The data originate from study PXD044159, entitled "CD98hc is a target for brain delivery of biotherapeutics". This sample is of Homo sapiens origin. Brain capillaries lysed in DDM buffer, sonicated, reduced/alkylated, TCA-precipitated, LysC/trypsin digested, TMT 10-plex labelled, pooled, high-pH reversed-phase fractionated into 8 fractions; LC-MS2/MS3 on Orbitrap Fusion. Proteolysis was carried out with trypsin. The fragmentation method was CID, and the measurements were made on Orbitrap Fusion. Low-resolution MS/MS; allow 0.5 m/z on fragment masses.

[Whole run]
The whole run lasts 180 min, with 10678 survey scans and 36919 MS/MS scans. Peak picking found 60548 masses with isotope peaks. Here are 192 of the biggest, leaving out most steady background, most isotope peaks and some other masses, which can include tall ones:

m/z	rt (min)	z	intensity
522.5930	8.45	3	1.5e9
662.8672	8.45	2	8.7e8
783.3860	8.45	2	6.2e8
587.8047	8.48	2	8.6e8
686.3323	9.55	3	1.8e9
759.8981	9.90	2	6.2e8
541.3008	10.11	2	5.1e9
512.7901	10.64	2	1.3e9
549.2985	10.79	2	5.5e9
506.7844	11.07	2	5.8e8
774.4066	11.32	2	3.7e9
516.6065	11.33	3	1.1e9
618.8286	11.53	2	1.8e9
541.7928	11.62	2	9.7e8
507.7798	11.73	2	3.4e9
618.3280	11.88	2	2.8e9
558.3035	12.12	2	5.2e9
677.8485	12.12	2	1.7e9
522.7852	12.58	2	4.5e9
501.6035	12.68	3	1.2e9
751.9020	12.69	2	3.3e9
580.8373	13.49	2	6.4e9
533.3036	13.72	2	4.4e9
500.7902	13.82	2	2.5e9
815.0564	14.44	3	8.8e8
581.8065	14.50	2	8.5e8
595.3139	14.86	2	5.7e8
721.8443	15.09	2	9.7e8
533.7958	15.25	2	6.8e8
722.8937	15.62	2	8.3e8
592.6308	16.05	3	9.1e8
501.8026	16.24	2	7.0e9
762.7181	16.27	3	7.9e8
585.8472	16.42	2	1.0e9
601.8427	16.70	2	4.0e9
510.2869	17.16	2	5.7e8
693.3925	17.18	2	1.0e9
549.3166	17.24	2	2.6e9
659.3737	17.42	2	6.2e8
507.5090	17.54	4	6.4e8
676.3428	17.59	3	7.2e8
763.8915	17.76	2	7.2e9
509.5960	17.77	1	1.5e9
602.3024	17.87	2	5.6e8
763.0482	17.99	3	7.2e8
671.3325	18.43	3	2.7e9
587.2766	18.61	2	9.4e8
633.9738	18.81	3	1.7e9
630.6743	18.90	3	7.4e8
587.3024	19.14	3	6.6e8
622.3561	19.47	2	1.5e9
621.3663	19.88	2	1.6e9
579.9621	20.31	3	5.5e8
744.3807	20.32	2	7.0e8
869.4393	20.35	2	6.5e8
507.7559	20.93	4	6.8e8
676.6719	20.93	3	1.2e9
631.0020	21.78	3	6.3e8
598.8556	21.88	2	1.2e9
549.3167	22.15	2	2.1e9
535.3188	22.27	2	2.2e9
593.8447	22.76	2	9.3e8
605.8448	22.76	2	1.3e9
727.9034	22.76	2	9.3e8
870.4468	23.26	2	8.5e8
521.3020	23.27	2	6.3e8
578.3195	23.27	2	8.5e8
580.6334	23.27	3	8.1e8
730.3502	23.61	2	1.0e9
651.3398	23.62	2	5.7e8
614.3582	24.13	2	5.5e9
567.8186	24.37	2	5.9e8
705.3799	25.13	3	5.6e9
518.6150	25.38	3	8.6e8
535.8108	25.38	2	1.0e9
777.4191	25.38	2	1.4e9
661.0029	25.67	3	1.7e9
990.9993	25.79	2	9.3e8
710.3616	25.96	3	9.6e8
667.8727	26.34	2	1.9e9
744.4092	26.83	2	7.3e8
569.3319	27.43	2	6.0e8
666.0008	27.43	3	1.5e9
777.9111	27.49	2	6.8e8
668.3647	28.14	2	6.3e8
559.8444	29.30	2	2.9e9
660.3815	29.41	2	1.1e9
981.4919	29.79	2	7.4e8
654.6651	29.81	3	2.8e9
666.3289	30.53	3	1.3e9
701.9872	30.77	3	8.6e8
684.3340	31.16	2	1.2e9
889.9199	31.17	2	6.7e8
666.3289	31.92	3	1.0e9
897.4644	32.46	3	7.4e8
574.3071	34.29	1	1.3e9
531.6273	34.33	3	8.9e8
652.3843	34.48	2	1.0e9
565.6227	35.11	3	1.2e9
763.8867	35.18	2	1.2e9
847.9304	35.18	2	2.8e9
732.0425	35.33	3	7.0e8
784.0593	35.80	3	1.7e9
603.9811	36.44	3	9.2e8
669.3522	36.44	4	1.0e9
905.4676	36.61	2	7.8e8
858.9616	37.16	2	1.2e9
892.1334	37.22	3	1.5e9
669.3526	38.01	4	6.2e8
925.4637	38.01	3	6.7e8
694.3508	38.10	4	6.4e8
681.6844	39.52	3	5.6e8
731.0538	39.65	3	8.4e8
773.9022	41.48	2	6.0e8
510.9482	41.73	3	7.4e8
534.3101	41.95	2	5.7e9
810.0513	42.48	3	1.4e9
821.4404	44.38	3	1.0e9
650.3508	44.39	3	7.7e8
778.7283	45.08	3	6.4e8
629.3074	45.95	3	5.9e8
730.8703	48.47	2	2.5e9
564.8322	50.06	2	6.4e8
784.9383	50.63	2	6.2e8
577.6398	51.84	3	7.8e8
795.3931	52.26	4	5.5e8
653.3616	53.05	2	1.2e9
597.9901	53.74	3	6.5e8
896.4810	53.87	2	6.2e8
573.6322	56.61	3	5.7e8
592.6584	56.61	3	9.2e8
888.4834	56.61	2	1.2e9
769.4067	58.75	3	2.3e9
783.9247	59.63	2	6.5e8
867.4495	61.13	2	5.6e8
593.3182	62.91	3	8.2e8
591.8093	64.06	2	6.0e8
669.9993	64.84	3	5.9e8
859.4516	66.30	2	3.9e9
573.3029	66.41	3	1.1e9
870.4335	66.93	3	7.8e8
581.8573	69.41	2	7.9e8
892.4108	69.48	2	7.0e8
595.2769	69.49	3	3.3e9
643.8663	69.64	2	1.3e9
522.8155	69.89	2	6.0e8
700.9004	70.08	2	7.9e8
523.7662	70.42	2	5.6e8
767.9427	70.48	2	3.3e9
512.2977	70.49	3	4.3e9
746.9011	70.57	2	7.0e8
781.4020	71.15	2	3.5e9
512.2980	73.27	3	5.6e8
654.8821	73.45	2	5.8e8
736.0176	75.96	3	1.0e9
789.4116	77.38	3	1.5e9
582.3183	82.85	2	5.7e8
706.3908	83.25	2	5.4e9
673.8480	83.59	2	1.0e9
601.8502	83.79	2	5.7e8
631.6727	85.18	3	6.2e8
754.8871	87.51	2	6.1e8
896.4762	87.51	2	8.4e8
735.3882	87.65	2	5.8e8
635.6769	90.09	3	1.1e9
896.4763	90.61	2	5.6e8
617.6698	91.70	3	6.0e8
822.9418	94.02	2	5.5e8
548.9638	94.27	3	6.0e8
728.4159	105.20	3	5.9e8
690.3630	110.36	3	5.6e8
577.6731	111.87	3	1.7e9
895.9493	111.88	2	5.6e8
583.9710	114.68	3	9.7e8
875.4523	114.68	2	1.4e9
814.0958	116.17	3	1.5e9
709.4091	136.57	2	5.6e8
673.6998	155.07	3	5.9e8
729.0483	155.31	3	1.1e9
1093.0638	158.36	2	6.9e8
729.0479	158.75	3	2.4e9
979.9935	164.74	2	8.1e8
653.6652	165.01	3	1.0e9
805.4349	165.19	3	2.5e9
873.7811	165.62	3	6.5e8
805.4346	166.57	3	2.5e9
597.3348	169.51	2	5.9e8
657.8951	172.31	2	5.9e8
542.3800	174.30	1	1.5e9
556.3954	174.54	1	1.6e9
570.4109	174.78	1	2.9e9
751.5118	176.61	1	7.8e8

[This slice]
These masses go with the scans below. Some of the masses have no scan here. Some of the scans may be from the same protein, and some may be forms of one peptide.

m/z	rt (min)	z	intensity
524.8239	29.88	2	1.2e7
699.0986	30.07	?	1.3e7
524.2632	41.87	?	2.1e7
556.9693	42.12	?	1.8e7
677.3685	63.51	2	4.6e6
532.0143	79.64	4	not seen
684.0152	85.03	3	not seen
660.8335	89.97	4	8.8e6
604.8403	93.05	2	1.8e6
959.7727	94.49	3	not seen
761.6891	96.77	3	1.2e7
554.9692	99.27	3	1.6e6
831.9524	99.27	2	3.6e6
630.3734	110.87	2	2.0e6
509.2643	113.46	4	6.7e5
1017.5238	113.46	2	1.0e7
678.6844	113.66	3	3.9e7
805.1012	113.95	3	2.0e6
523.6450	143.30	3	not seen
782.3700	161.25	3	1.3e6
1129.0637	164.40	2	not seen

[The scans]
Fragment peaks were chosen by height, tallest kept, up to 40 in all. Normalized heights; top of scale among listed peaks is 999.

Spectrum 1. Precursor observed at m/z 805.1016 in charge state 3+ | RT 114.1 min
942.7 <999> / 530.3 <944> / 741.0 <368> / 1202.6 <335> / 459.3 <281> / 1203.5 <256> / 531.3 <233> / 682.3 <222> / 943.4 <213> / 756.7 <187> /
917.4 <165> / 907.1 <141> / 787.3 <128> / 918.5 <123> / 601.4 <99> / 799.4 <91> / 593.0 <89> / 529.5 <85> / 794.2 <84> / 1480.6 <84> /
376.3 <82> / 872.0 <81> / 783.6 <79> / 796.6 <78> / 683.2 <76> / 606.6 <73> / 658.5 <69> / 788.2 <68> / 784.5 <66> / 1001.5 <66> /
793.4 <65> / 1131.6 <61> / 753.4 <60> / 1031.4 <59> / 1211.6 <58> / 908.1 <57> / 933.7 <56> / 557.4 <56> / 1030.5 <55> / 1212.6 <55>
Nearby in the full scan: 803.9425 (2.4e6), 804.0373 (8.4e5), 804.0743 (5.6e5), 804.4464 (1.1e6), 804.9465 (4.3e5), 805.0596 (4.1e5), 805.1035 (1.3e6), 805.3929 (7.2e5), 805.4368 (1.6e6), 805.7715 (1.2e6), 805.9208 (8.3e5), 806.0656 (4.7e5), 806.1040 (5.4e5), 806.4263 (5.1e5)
Best hit: [+229.1629]-STPTAEDVTAPLVDEGAPGK[+229.1629] [99%]
Source protein: Microtubule-associated protein tau (MAPT, P10636)
Peak labels: 376.3 -> y1, 530.3 -> y3, 601.4 -> y4, 658.5 -> y5, 787.3 -> y6, 1001.5 -> y8, 1211.6 -> y10, 606.6 -> y10^2, 1030.5 -> b8, 1131.6 -> b9, 1202.6 -> b10, 756.7 -> b13^2, 907.1 -> b16^2, 942.7 -> b17^2, 593.0 -> b10-H2O^2, 933.7 -> b17-H2O^2, 531.3 -> y3 M+1, 788.2 -> y6 M+1, 1203.5 -> b10 M+1, 1212.6 -> y10 M+1

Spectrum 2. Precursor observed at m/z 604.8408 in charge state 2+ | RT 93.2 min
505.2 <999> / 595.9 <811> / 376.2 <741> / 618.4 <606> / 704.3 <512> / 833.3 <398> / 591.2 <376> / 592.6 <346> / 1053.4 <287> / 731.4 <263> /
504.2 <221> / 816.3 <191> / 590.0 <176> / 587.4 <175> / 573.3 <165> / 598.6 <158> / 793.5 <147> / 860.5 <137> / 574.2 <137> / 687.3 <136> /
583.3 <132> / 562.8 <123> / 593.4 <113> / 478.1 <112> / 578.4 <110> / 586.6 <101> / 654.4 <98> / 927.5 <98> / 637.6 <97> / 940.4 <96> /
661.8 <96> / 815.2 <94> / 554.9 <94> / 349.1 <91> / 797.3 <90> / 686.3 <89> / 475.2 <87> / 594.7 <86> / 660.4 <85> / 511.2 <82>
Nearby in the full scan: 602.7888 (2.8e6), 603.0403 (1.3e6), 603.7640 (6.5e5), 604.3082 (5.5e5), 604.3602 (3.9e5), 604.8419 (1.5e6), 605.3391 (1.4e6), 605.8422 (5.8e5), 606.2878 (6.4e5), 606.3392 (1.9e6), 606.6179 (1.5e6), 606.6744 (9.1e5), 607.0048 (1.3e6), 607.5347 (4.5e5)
Best hit: SNFELLEK[+229.1629] [99%]
Source protein: Protein-tyrosine kinase 2-beta (PTK2B, Q14289)
Peak labels: 376.2 -> y1, 505.2 -> y2, 618.4 -> y3, 731.4 -> y4, 860.5 -> y5, 504.2 -> y6^2, 349.1 -> b3, 478.1 -> b4, 591.2 -> b5, 704.3 -> b6, 833.3 -> b7, 686.3 -> b6-H2O, 687.3 -> b6-NH3, 815.2 -> b7-H2O, 816.3 -> b7-NH3, 595.9 -> parent-H2O^2

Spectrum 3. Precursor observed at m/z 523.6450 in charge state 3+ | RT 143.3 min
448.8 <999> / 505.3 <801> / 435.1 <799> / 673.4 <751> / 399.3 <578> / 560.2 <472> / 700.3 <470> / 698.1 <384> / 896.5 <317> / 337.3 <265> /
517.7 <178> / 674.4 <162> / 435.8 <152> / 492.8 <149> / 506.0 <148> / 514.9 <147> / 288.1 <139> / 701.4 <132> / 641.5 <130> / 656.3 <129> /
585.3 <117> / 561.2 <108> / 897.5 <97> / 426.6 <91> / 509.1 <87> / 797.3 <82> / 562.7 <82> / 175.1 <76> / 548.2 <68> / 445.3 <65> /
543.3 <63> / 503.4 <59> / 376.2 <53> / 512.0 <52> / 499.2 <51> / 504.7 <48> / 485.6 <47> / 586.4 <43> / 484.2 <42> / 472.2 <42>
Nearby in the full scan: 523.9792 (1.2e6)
Best hit: [+229.1629]-EIIDPVLDR[+0.9840]IR [90%]
Source protein: Tubulin alpha-4A chain (TUBA4A, P68366)
Peak labels: 175.1 -> y1, 288.1 -> y2, 445.3 -> y3, 560.2 -> y4, 673.4 -> y5, 337.3 -> y5^2, 435.1 -> y7^2, 492.8 -> y8^2, 472.2 -> b2, 585.3 -> b3, 700.3 -> b4, 797.3 -> b5, 399.3 -> b5^2, 896.5 -> b6, 448.8 -> b6^2, 505.3 -> b7^2, 562.7 -> b8^2, 641.5 -> b9^2, 698.1 -> b10^2, 543.3 -> y4-NH3, 656.3 -> y5-NH3, 517.7 -> parent-H2O^3, 561.2 -> y4 M+1, 586.4 -> b3 M+1, 674.4 -> y5 M+1, 701.4 -> b4 M+1, 897.5 -> b6 M+1

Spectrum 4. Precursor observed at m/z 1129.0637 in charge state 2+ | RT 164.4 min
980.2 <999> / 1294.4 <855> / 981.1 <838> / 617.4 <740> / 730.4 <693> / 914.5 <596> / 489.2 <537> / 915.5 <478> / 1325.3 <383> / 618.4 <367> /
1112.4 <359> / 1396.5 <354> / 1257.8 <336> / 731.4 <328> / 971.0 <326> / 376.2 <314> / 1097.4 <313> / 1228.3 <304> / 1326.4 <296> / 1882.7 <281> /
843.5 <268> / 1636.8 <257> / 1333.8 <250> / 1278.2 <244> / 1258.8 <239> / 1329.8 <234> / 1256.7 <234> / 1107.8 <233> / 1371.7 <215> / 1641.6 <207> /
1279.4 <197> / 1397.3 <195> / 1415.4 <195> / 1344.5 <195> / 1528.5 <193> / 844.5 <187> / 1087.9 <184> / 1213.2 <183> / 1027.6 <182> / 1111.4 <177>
Best hit: EFDDDTYDNDIALLQLK[+229.1629] [99%]
Source protein: Tissue-type plasminogen activator (PLAT, P00750)
Peak labels: 376.2 -> y1, 489.2 -> y2, 617.4 -> y3, 730.4 -> y4, 843.5 -> y5, 914.5 -> y6, 1027.6 -> y7, 1256.7 -> y9, 1371.7 -> y10, 1097.4 -> b9-H2O, 1213.2 -> b10-NH3, 1325.3 -> b11-H2O, 1396.5 -> b12-H2O, 618.4 -> y3 M+1, 731.4 -> y4 M+1, 844.5 -> y5 M+1, 1397.3 -> b12-H2O M+1

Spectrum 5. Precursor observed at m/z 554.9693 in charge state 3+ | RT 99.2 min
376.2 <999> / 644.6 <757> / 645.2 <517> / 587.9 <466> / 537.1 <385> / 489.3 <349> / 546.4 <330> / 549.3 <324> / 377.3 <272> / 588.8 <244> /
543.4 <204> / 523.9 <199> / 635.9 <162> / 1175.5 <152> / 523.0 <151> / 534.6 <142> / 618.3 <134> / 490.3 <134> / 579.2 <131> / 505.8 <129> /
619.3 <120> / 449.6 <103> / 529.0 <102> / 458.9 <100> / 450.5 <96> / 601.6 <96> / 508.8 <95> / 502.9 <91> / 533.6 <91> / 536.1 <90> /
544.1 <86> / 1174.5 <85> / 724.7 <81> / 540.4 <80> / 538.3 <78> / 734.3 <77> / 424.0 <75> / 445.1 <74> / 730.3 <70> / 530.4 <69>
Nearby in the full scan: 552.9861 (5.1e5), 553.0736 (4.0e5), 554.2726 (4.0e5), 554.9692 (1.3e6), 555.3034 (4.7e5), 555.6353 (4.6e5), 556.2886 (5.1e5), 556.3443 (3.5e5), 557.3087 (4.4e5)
Best hit: MVNSNLASVEELK[+229.1629] [99%]
Source protein: Pyruvate dehydrogenase E1 component subunit alpha, somatic form, mitochondrial (PDHA1, P08559)
Peak labels: 376.2 -> y1, 489.3 -> y2, 618.3 -> y3, 424.0 -> y5^2, 502.9 -> y7^2, 546.4 -> b5, 730.3 -> b7, 1174.5 -> b11, 587.9 -> b11^2, 644.6 -> b12^2, 449.6 -> b9-H2O^2, 549.3 -> parent-H2O^3, 377.3 -> y1 M+1, 490.3 -> y2 M+1

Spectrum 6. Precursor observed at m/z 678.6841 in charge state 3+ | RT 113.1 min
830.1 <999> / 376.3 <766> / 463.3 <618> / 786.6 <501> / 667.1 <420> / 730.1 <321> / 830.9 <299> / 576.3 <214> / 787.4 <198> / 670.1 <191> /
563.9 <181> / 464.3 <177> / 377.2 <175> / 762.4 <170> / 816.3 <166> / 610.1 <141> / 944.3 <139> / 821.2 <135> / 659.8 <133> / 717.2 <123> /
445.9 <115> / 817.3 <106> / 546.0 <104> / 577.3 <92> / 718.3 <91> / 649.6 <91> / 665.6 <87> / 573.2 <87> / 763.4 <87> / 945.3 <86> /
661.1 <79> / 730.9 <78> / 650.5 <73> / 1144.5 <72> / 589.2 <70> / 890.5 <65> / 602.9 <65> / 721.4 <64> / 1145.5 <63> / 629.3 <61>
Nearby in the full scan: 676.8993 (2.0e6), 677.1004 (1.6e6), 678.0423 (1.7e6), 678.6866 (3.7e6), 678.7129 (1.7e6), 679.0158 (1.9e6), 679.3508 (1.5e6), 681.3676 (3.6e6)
Best hit: QAEMEGAVQSIQGELSK[+229.1629] [99%]
Source protein: Caveolae-associated protein 1 (CAVIN1, Q6NZI2)
Peak labels: 376.3 -> y1, 463.3 -> y2, 576.3 -> y3, 762.4 -> y5, 890.5 -> y6, 445.9 -> y6^2, 546.0 -> y8^2, 610.1 -> y9^2, 659.8 -> y10^2, 589.2 -> b5, 717.2 -> b7, 816.3 -> b8, 944.3 -> b9, 1144.5 -> b11, 573.2 -> b11^2, 665.6 -> b13^2, 730.1 -> b14^2, 786.6 -> b15^2, 830.1 -> b16^2, 563.9 -> b11-H2O^2, 377.2 -> y1 M+1, 464.3 -> y2 M+1, 577.3 -> y3 M+1, 763.4 -> y5 M+1, 817.3 -> b8 M+1, 945.3 -> b9 M+1, 1145.5 -> b11 M+1

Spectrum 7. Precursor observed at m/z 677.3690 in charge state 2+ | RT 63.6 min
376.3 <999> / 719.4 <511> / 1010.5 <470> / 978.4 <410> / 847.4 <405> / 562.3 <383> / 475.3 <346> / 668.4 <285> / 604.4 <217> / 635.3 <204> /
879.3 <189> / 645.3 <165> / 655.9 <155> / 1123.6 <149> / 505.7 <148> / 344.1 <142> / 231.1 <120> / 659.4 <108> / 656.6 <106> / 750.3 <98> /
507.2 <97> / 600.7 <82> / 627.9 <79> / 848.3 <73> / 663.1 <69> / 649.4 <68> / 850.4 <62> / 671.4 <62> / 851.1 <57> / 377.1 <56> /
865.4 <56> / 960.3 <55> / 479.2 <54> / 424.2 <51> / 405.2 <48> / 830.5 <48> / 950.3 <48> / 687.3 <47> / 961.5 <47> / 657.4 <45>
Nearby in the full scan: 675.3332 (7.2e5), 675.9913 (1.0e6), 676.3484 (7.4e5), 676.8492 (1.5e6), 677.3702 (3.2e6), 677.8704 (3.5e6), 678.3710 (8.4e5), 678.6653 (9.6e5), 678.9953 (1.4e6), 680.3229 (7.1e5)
Best hit: VMIYQDEVK[+229.1629] [99%]
Source protein: Caveolae-associated protein 1 (CAVIN1, Q6NZI2)
Peak labels: 376.3 -> y1, 475.3 -> y2, 604.4 -> y3, 719.4 -> y4, 847.4 -> y5, 424.2 -> y5^2, 1010.5 -> y6, 505.7 -> y6^2, 1123.6 -> y7, 562.3 -> y7^2, 627.9 -> y8^2, 231.1 -> b2, 344.1 -> b3, 507.2 -> b4, 635.3 -> b5, 750.3 -> b6, 879.3 -> b7, 978.4 -> b8, 830.5 -> y5-NH3, 960.3 -> b8-H2O, 479.2 -> a4, 668.4 -> parent-H2O^2, 377.1 -> y1 M+1, 848.3 -> y5 M+1

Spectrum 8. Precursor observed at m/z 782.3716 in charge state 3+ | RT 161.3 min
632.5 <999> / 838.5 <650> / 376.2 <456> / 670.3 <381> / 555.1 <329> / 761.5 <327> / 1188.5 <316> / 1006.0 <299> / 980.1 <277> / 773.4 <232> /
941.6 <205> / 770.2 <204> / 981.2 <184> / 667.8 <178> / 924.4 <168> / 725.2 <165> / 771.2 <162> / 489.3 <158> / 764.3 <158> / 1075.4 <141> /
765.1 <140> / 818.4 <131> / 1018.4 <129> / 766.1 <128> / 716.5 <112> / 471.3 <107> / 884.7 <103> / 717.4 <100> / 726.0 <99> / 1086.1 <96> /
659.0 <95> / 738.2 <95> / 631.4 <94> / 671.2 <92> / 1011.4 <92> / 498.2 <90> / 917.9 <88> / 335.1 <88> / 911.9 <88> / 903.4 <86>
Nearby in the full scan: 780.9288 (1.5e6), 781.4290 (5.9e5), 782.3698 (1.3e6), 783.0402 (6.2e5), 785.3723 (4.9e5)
Best hit: [+229.1629]-TSSLAEAENMADLIDGYC[+57.0215]R [90%]
Source protein: Protein-tyrosine kinase 2-beta (PTK2B, Q14289)
Peak labels: 335.1 -> y2, 498.2 -> y3, 555.1 -> y4, 670.3 -> y5, 1011.4 -> y8, 764.3 -> y13^2, 818.4 -> b6, 1018.4 -> b8, 632.5 -> b10^2, 667.8 -> b11^2, 725.2 -> b12^2, 838.5 -> b14^2, 924.4 -> b16^2, 1006.0 -> b17^2, 1086.1 -> b18^2, 911.9 -> y16-H2O^2, 659.0 -> b11-H2O^2, 716.5 -> b12-H2O^2, 671.2 -> y5 M+1

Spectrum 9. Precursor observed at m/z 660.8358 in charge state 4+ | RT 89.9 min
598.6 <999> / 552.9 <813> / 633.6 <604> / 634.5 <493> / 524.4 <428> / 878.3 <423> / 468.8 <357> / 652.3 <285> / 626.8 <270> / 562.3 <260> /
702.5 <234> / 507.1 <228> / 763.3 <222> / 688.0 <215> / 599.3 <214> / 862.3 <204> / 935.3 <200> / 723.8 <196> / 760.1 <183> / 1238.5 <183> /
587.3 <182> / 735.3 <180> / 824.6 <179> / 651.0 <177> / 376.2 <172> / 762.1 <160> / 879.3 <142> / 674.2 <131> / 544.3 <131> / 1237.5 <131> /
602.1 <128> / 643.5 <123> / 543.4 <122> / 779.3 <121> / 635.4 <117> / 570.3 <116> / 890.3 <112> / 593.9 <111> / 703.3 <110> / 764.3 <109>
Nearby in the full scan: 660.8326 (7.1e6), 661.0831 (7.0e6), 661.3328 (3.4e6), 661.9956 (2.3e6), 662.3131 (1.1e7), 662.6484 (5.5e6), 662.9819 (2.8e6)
Best hit: [+229.1629]-QEFEVMEDHAGTYGLGDRK[+229.1629] [99%]
Source protein: Microtubule-associated protein tau (MAPT, P10636)
Peak labels: 376.2 -> y1, 598.6 -> y9^2, 633.6 -> y10^2, 702.5 -> y11^2, 468.8 -> y11^3, 760.1 -> y12^2, 507.1 -> y12^3, 824.6 -> y13^2, 890.3 -> y14^2, 593.9 -> y14^3, 626.8 -> y15^3, 763.3 -> b4, 862.3 -> b5, 1237.5 -> b8, 688.0 -> b9^2, 764.3 -> b4 M+1

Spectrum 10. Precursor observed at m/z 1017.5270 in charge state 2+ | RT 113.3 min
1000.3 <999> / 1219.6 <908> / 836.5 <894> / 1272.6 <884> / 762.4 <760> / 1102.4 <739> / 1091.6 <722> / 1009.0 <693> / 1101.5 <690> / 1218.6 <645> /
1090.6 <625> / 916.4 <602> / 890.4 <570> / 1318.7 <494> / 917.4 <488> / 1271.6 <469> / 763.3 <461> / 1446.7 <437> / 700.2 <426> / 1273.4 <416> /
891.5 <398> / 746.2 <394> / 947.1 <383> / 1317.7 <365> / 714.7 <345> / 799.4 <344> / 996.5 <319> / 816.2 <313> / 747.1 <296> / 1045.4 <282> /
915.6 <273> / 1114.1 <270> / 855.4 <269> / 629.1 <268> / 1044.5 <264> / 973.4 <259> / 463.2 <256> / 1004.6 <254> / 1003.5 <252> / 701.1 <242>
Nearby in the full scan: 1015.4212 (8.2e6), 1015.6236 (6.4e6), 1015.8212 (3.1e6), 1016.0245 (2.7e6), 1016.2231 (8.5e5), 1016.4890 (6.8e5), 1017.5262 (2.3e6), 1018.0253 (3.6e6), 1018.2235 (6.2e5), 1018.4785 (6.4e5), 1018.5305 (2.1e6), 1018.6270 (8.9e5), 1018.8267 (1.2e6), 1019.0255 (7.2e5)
The same neutral mass as scan 6, at another charge and at about the same time. The peaks in common include that scan's b8, y2, y5 and y6.
Best hit: QAEMEGAVQSIQGELSK[+229.1629] [90%]
Source protein: Caveolae-associated protein 1 (CAVIN1, Q6NZI2)
Peak labels: 463.2 -> y2, 762.4 -> y5, 890.4 -> y6, 1003.5 -> y7, 1090.6 -> y8, 1218.6 -> y9, 1317.7 -> y10, 816.2 -> b8, 1272.6 -> b12, 629.1 -> b6-NH3, 700.2 -> b7-NH3, 701.1 -> b7-NH3 M+1, 763.3 -> y5 M+1, 891.5 -> y6 M+1, 1273.4 -> b12 M+1

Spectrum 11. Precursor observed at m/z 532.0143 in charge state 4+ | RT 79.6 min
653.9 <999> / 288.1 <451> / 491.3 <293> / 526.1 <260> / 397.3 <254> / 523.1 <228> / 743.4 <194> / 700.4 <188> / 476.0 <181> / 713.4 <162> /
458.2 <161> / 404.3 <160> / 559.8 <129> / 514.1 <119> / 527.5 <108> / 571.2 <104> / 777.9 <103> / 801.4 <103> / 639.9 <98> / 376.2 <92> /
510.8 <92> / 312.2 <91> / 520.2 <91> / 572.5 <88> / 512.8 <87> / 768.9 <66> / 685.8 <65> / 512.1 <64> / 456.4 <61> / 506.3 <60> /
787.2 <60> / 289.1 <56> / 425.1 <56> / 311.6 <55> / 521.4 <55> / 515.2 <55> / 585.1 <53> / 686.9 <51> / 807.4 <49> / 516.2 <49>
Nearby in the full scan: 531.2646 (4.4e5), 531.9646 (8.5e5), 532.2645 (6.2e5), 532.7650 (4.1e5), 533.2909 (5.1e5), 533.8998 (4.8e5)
Best hit: [+229.1629]-DILEFC[+57.0215]HPEDQSHLR [99%]
Source protein: Aryl hydrocarbon receptor nuclear translocator 2 (ARNT2, Q9HBZ2)
Peak labels: 288.1 -> y2, 425.1 -> y3, 512.1 -> y4, 491.3 -> y8^2, 559.8 -> y9^2, 639.9 -> y10^2, 713.4 -> y11^2, 476.0 -> y11^3, 777.9 -> y12^2, 458.2 -> b2, 571.2 -> b3, 700.4 -> b4, 685.8 -> b9^2, 743.4 -> b10^2, 807.4 -> b11^2, 768.9 -> y12-H2O^2, 527.5 -> parent-H2O^4

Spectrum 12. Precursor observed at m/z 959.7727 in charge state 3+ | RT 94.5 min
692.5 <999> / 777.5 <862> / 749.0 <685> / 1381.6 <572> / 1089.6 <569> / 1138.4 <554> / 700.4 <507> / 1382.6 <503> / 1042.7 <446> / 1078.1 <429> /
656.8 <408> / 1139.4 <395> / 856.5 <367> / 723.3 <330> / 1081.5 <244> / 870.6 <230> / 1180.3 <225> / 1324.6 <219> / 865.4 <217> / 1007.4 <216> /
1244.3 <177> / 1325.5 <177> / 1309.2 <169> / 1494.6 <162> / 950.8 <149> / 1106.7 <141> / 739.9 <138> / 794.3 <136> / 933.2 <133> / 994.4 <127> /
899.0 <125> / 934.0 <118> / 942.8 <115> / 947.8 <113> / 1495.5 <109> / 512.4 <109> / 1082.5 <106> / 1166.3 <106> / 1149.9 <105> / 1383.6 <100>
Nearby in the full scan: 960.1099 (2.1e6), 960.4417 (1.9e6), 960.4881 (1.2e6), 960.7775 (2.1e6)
Best hit: [+229.1629]-AGQVDAHDC[+57.0215]EALGWGSEAAGFQESR [99%]
Source protein: Transmembrane protein 204 (TMEM204, Q9BSN7)
Peak labels: 723.3 -> y6, 794.3 -> y7, 865.4 -> y8, 994.4 -> y9, 1081.5 -> y10, 1138.4 -> y11, 1324.6 -> y12, 1381.6 -> y13, 1494.6 -> y14, 1089.6 -> y20^2, 700.4 -> b5, 512.4 -> b8^2, 656.8 -> b10^2, 692.5 -> b11^2, 749.0 -> b12^2, 777.5 -> b13^2, 870.6 -> b14^2, 899.0 -> b15^2, 942.8 -> b16^2, 1007.4 -> b17^2, 1042.7 -> b18^2, 1078.1 -> b19^2, 1106.7 -> b20^2, 1180.3 -> b21^2, 1244.3 -> b22^2, 739.9 -> b12-H2O^2, 1082.5 -> y10 M+1, 1139.4 -> y11 M+1, 1325.5 -> y12 M+1, 1382.6 -> y13 M+1, 1495.5 -> y14 M+1

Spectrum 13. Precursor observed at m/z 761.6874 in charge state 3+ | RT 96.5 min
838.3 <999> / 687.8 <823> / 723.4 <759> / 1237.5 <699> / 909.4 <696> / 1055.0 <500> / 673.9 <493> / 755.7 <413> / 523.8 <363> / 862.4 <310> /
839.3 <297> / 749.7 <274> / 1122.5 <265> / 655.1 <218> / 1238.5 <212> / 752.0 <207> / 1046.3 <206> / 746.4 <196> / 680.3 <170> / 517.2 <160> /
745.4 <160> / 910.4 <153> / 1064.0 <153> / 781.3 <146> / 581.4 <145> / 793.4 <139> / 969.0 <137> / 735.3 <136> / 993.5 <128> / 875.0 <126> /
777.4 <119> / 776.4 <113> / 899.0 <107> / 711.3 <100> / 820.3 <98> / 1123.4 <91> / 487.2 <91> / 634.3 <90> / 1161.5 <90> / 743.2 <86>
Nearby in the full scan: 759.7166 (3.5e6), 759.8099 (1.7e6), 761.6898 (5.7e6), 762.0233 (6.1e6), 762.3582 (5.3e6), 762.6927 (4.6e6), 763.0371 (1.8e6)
Compared with scan 9, this peptide measures about 357.27 Da lighter. The peaks in common include scan 9's b5, b8 and b9^2. Moved by the same mass, divided by the ion's charge: scan 9's y11^2 to 523.8 (y10^2 here), y12^2 to 581.4 (y11^2 here), y14^2 to 711.3 (y13^2 here).
Best hit: [+229.1629]-QEFEVMEDHAGTYGLGDR [99%]
Source protein: Microtubule-associated protein tau (MAPT, P10636)
Peak labels: 517.2 -> y5, 680.3 -> y6, 781.3 -> y7, 838.3 -> y8, 909.4 -> y9, 523.8 -> y10^2, 1161.5 -> y11, 581.4 -> y11^2, 711.3 -> y13^2, 899.0 -> y16^2, 487.2 -> b2, 634.3 -> b3, 862.4 -> b5, 993.5 -> b6, 1122.5 -> b7, 1237.5 -> b8, 687.8 -> b9^2, 723.4 -> b10^2, 969.0 -> b15^2, 1055.0 -> b17^2, 745.4 -> b4-H2O, 793.4 -> b12-H2O^2, 875.0 -> b13-H2O^2, 735.3 -> a4, 752.0 -> b11^2 or y14-H2O^2, 755.7 -> parent-H2O^3, 839.3 -> y8 M+1, 910.4 -> y9 M+1, 1123.4 -> b7 M+1, 1238.5 -> b8 M+1

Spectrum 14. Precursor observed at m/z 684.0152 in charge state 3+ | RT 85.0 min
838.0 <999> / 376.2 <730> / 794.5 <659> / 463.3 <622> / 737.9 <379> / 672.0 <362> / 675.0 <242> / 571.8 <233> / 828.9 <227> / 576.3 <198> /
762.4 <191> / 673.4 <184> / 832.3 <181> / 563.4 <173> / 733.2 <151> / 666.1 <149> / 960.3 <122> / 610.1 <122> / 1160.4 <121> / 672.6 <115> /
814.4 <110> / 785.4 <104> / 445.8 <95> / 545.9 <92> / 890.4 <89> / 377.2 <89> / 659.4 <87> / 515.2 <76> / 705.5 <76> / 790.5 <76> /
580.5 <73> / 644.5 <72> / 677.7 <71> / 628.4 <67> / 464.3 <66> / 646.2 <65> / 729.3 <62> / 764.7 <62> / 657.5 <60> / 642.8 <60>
Relative to scan 10, the neutral mass is about 15.98 Da heavier. The peaks in common include scan 10's y2, y5 and y6. Moved by the same mass: scan 10's b8 to 832.3.
Best hit: QAEM[+15.9949]EGAVQSIQGELSK[+229.1629] [99%]
Source protein: Caveolae-associated protein 1 (CAVIN1, Q6NZI2)
Peak labels: 376.2 -> y1, 463.3 -> y2, 576.3 -> y3, 705.5 -> y4, 762.4 -> y5, 890.4 -> y6, 445.8 -> y6^2, 545.9 -> y8^2, 610.1 -> y9^2, 659.4 -> y10^2, 733.2 -> b7, 832.3 -> b8, 960.3 -> b9, 1160.4 -> b11, 673.4 -> b13^2, 737.9 -> b14^2, 794.5 -> b15^2, 838.0 -> b16^2, 515.2 -> b10-H2O^2, 571.8 -> b11-H2O^2, 785.4 -> b15-H2O^2, 828.9 -> b16-H2O^2, 377.2 -> y1 M+1, 464.3 -> y2 M+1

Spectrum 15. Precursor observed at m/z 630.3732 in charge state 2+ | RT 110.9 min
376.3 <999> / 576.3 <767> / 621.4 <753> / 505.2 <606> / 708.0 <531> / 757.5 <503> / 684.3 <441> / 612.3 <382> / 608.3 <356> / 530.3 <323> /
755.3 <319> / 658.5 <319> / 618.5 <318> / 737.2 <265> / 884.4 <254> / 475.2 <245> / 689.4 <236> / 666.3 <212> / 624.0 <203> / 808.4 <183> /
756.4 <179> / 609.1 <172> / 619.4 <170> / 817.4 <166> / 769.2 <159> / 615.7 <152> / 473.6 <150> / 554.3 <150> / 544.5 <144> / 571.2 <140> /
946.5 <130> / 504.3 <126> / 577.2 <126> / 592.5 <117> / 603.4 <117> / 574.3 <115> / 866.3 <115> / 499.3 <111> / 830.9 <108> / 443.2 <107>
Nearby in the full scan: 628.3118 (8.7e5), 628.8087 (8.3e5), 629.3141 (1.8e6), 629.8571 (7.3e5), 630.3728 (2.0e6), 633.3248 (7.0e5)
Best hit: SILEQLAEK[+229.1629] [99%]
Source protein: Multifunctional protein CAD (CAD, P27708)
Peak labels: 376.3 -> y1, 505.2 -> y2, 576.3 -> y3, 689.4 -> y4, 817.4 -> y5, 946.5 -> y6, 530.3 -> y7^2, 443.2 -> b4, 571.2 -> b5, 684.3 -> b6, 755.3 -> b7, 884.4 -> b8, 554.3 -> b5-NH3, 666.3 -> b6-H2O, 866.3 -> b8-H2O, 621.4 -> parent-H2O^2, 577.2 -> y3 M+1, 756.4 -> b7 M+1

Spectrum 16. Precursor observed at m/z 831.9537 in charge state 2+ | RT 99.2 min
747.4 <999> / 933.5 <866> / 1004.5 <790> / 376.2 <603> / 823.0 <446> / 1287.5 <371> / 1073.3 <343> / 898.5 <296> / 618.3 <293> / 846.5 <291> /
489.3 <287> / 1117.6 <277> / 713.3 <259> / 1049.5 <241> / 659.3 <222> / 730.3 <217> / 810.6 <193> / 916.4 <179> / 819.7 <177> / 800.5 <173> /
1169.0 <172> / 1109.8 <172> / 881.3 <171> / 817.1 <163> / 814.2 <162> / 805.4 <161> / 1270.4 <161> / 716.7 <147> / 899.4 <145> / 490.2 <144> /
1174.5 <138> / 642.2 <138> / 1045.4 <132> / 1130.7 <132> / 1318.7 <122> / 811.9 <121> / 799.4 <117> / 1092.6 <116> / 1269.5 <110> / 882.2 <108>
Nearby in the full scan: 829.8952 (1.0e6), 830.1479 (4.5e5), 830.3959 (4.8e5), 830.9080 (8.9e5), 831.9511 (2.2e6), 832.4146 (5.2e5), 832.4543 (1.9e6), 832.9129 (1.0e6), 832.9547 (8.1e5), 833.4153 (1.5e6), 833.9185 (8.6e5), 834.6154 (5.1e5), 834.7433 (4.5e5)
The same neutral mass as scan 5, at another charge and at about the same time. Recurring here: scan 5's b7, b11, y1, y2 and y3.
Best hit: MVNSNLASVEELK[+229.1629] [99%]
Source protein: Pyruvate dehydrogenase E1 component subunit alpha, somatic form, mitochondrial (PDHA1, P08559)
Peak labels: 376.2 -> y1, 489.3 -> y2, 618.3 -> y3, 747.4 -> y4, 846.5 -> y5, 933.5 -> y6, 1004.5 -> y7, 1117.6 -> y8, 1318.7 -> y10, 659.3 -> b6, 730.3 -> b7, 916.4 -> b9, 1045.4 -> b10, 1174.5 -> b11, 1287.5 -> b12, 642.2 -> b6-NH3, 713.3 -> b7-NH3, 898.5 -> b9-H2O, 1269.5 -> b12-H2O, 823.0 -> parent-H2O^2

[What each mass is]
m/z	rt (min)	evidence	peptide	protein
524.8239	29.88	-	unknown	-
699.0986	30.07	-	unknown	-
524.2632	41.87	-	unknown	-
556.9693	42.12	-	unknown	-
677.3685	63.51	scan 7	VMIYQDEVK[+229.1629]	CAVIN1
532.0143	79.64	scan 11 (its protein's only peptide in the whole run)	[+229.1629]-DILEFC[+57.0215]HPEDQSHLR	ARNT2 (rests on one peptide)
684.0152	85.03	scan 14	QAEM[+15.9949]EGAVQSIQGELSK[+229.1629]	CAVIN1
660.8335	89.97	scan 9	[+229.1629]-QEFEVMEDHAGTYGLGDRK[+229.1629]	MAPT
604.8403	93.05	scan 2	SNFELLEK[+229.1629]	PTK2B
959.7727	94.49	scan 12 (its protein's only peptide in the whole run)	[+229.1629]-AGQVDAHDC[+57.0215]EALGWGSEAAGFQESR	TMEM204 (rests on one peptide)
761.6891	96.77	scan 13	[+229.1629]-QEFEVMEDHAGTYGLGDR	MAPT
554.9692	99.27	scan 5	MVNSNLASVEELK[+229.1629]	PDHA1
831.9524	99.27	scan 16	MVNSNLASVEELK[+229.1629]	PDHA1
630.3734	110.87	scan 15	SILEQLAEK[+229.1629]	CAD
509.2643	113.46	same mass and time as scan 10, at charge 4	QAEMEGAVQSIQGELSK[+229.1629]	CAVIN1
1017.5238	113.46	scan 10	QAEMEGAVQSIQGELSK[+229.1629]	CAVIN1
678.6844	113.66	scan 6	QAEMEGAVQSIQGELSK[+229.1629]	CAVIN1
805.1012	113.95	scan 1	[+229.1629]-STPTAEDVTAPLVDEGAPGK[+229.1629]	MAPT
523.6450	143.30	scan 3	[+229.1629]-EIIDPVLDR[+0.9840]IR	TUBA4A
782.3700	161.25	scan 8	[+229.1629]-TSSLAEAENMADLIDGYC[+57.0215]R	PTK2B
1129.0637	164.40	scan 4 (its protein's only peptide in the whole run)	EFDDDTYDNDIALLQLK[+229.1629]	PLAT (rests on one peptide)

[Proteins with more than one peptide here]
- Scans 1, 9 and 13: 3 peptides of Microtubule-associated protein tau (MAPT, P10636). These scans cover residues 6-24 and 68-87 of its 758 residues.
- Scans 2 and 8: 2 peptides of Protein-tyrosine kinase 2-beta (PTK2B, Q14289). These scans cover residues 199-206 and 335-353 of its 1009 residues.
- Scans 6, 7, 10 and 14: 2 peptides of Caveolae-associated protein 1 (CAVIN1, Q6NZI2). These scans cover residues 79-95 and 153-161 of its 390 residues.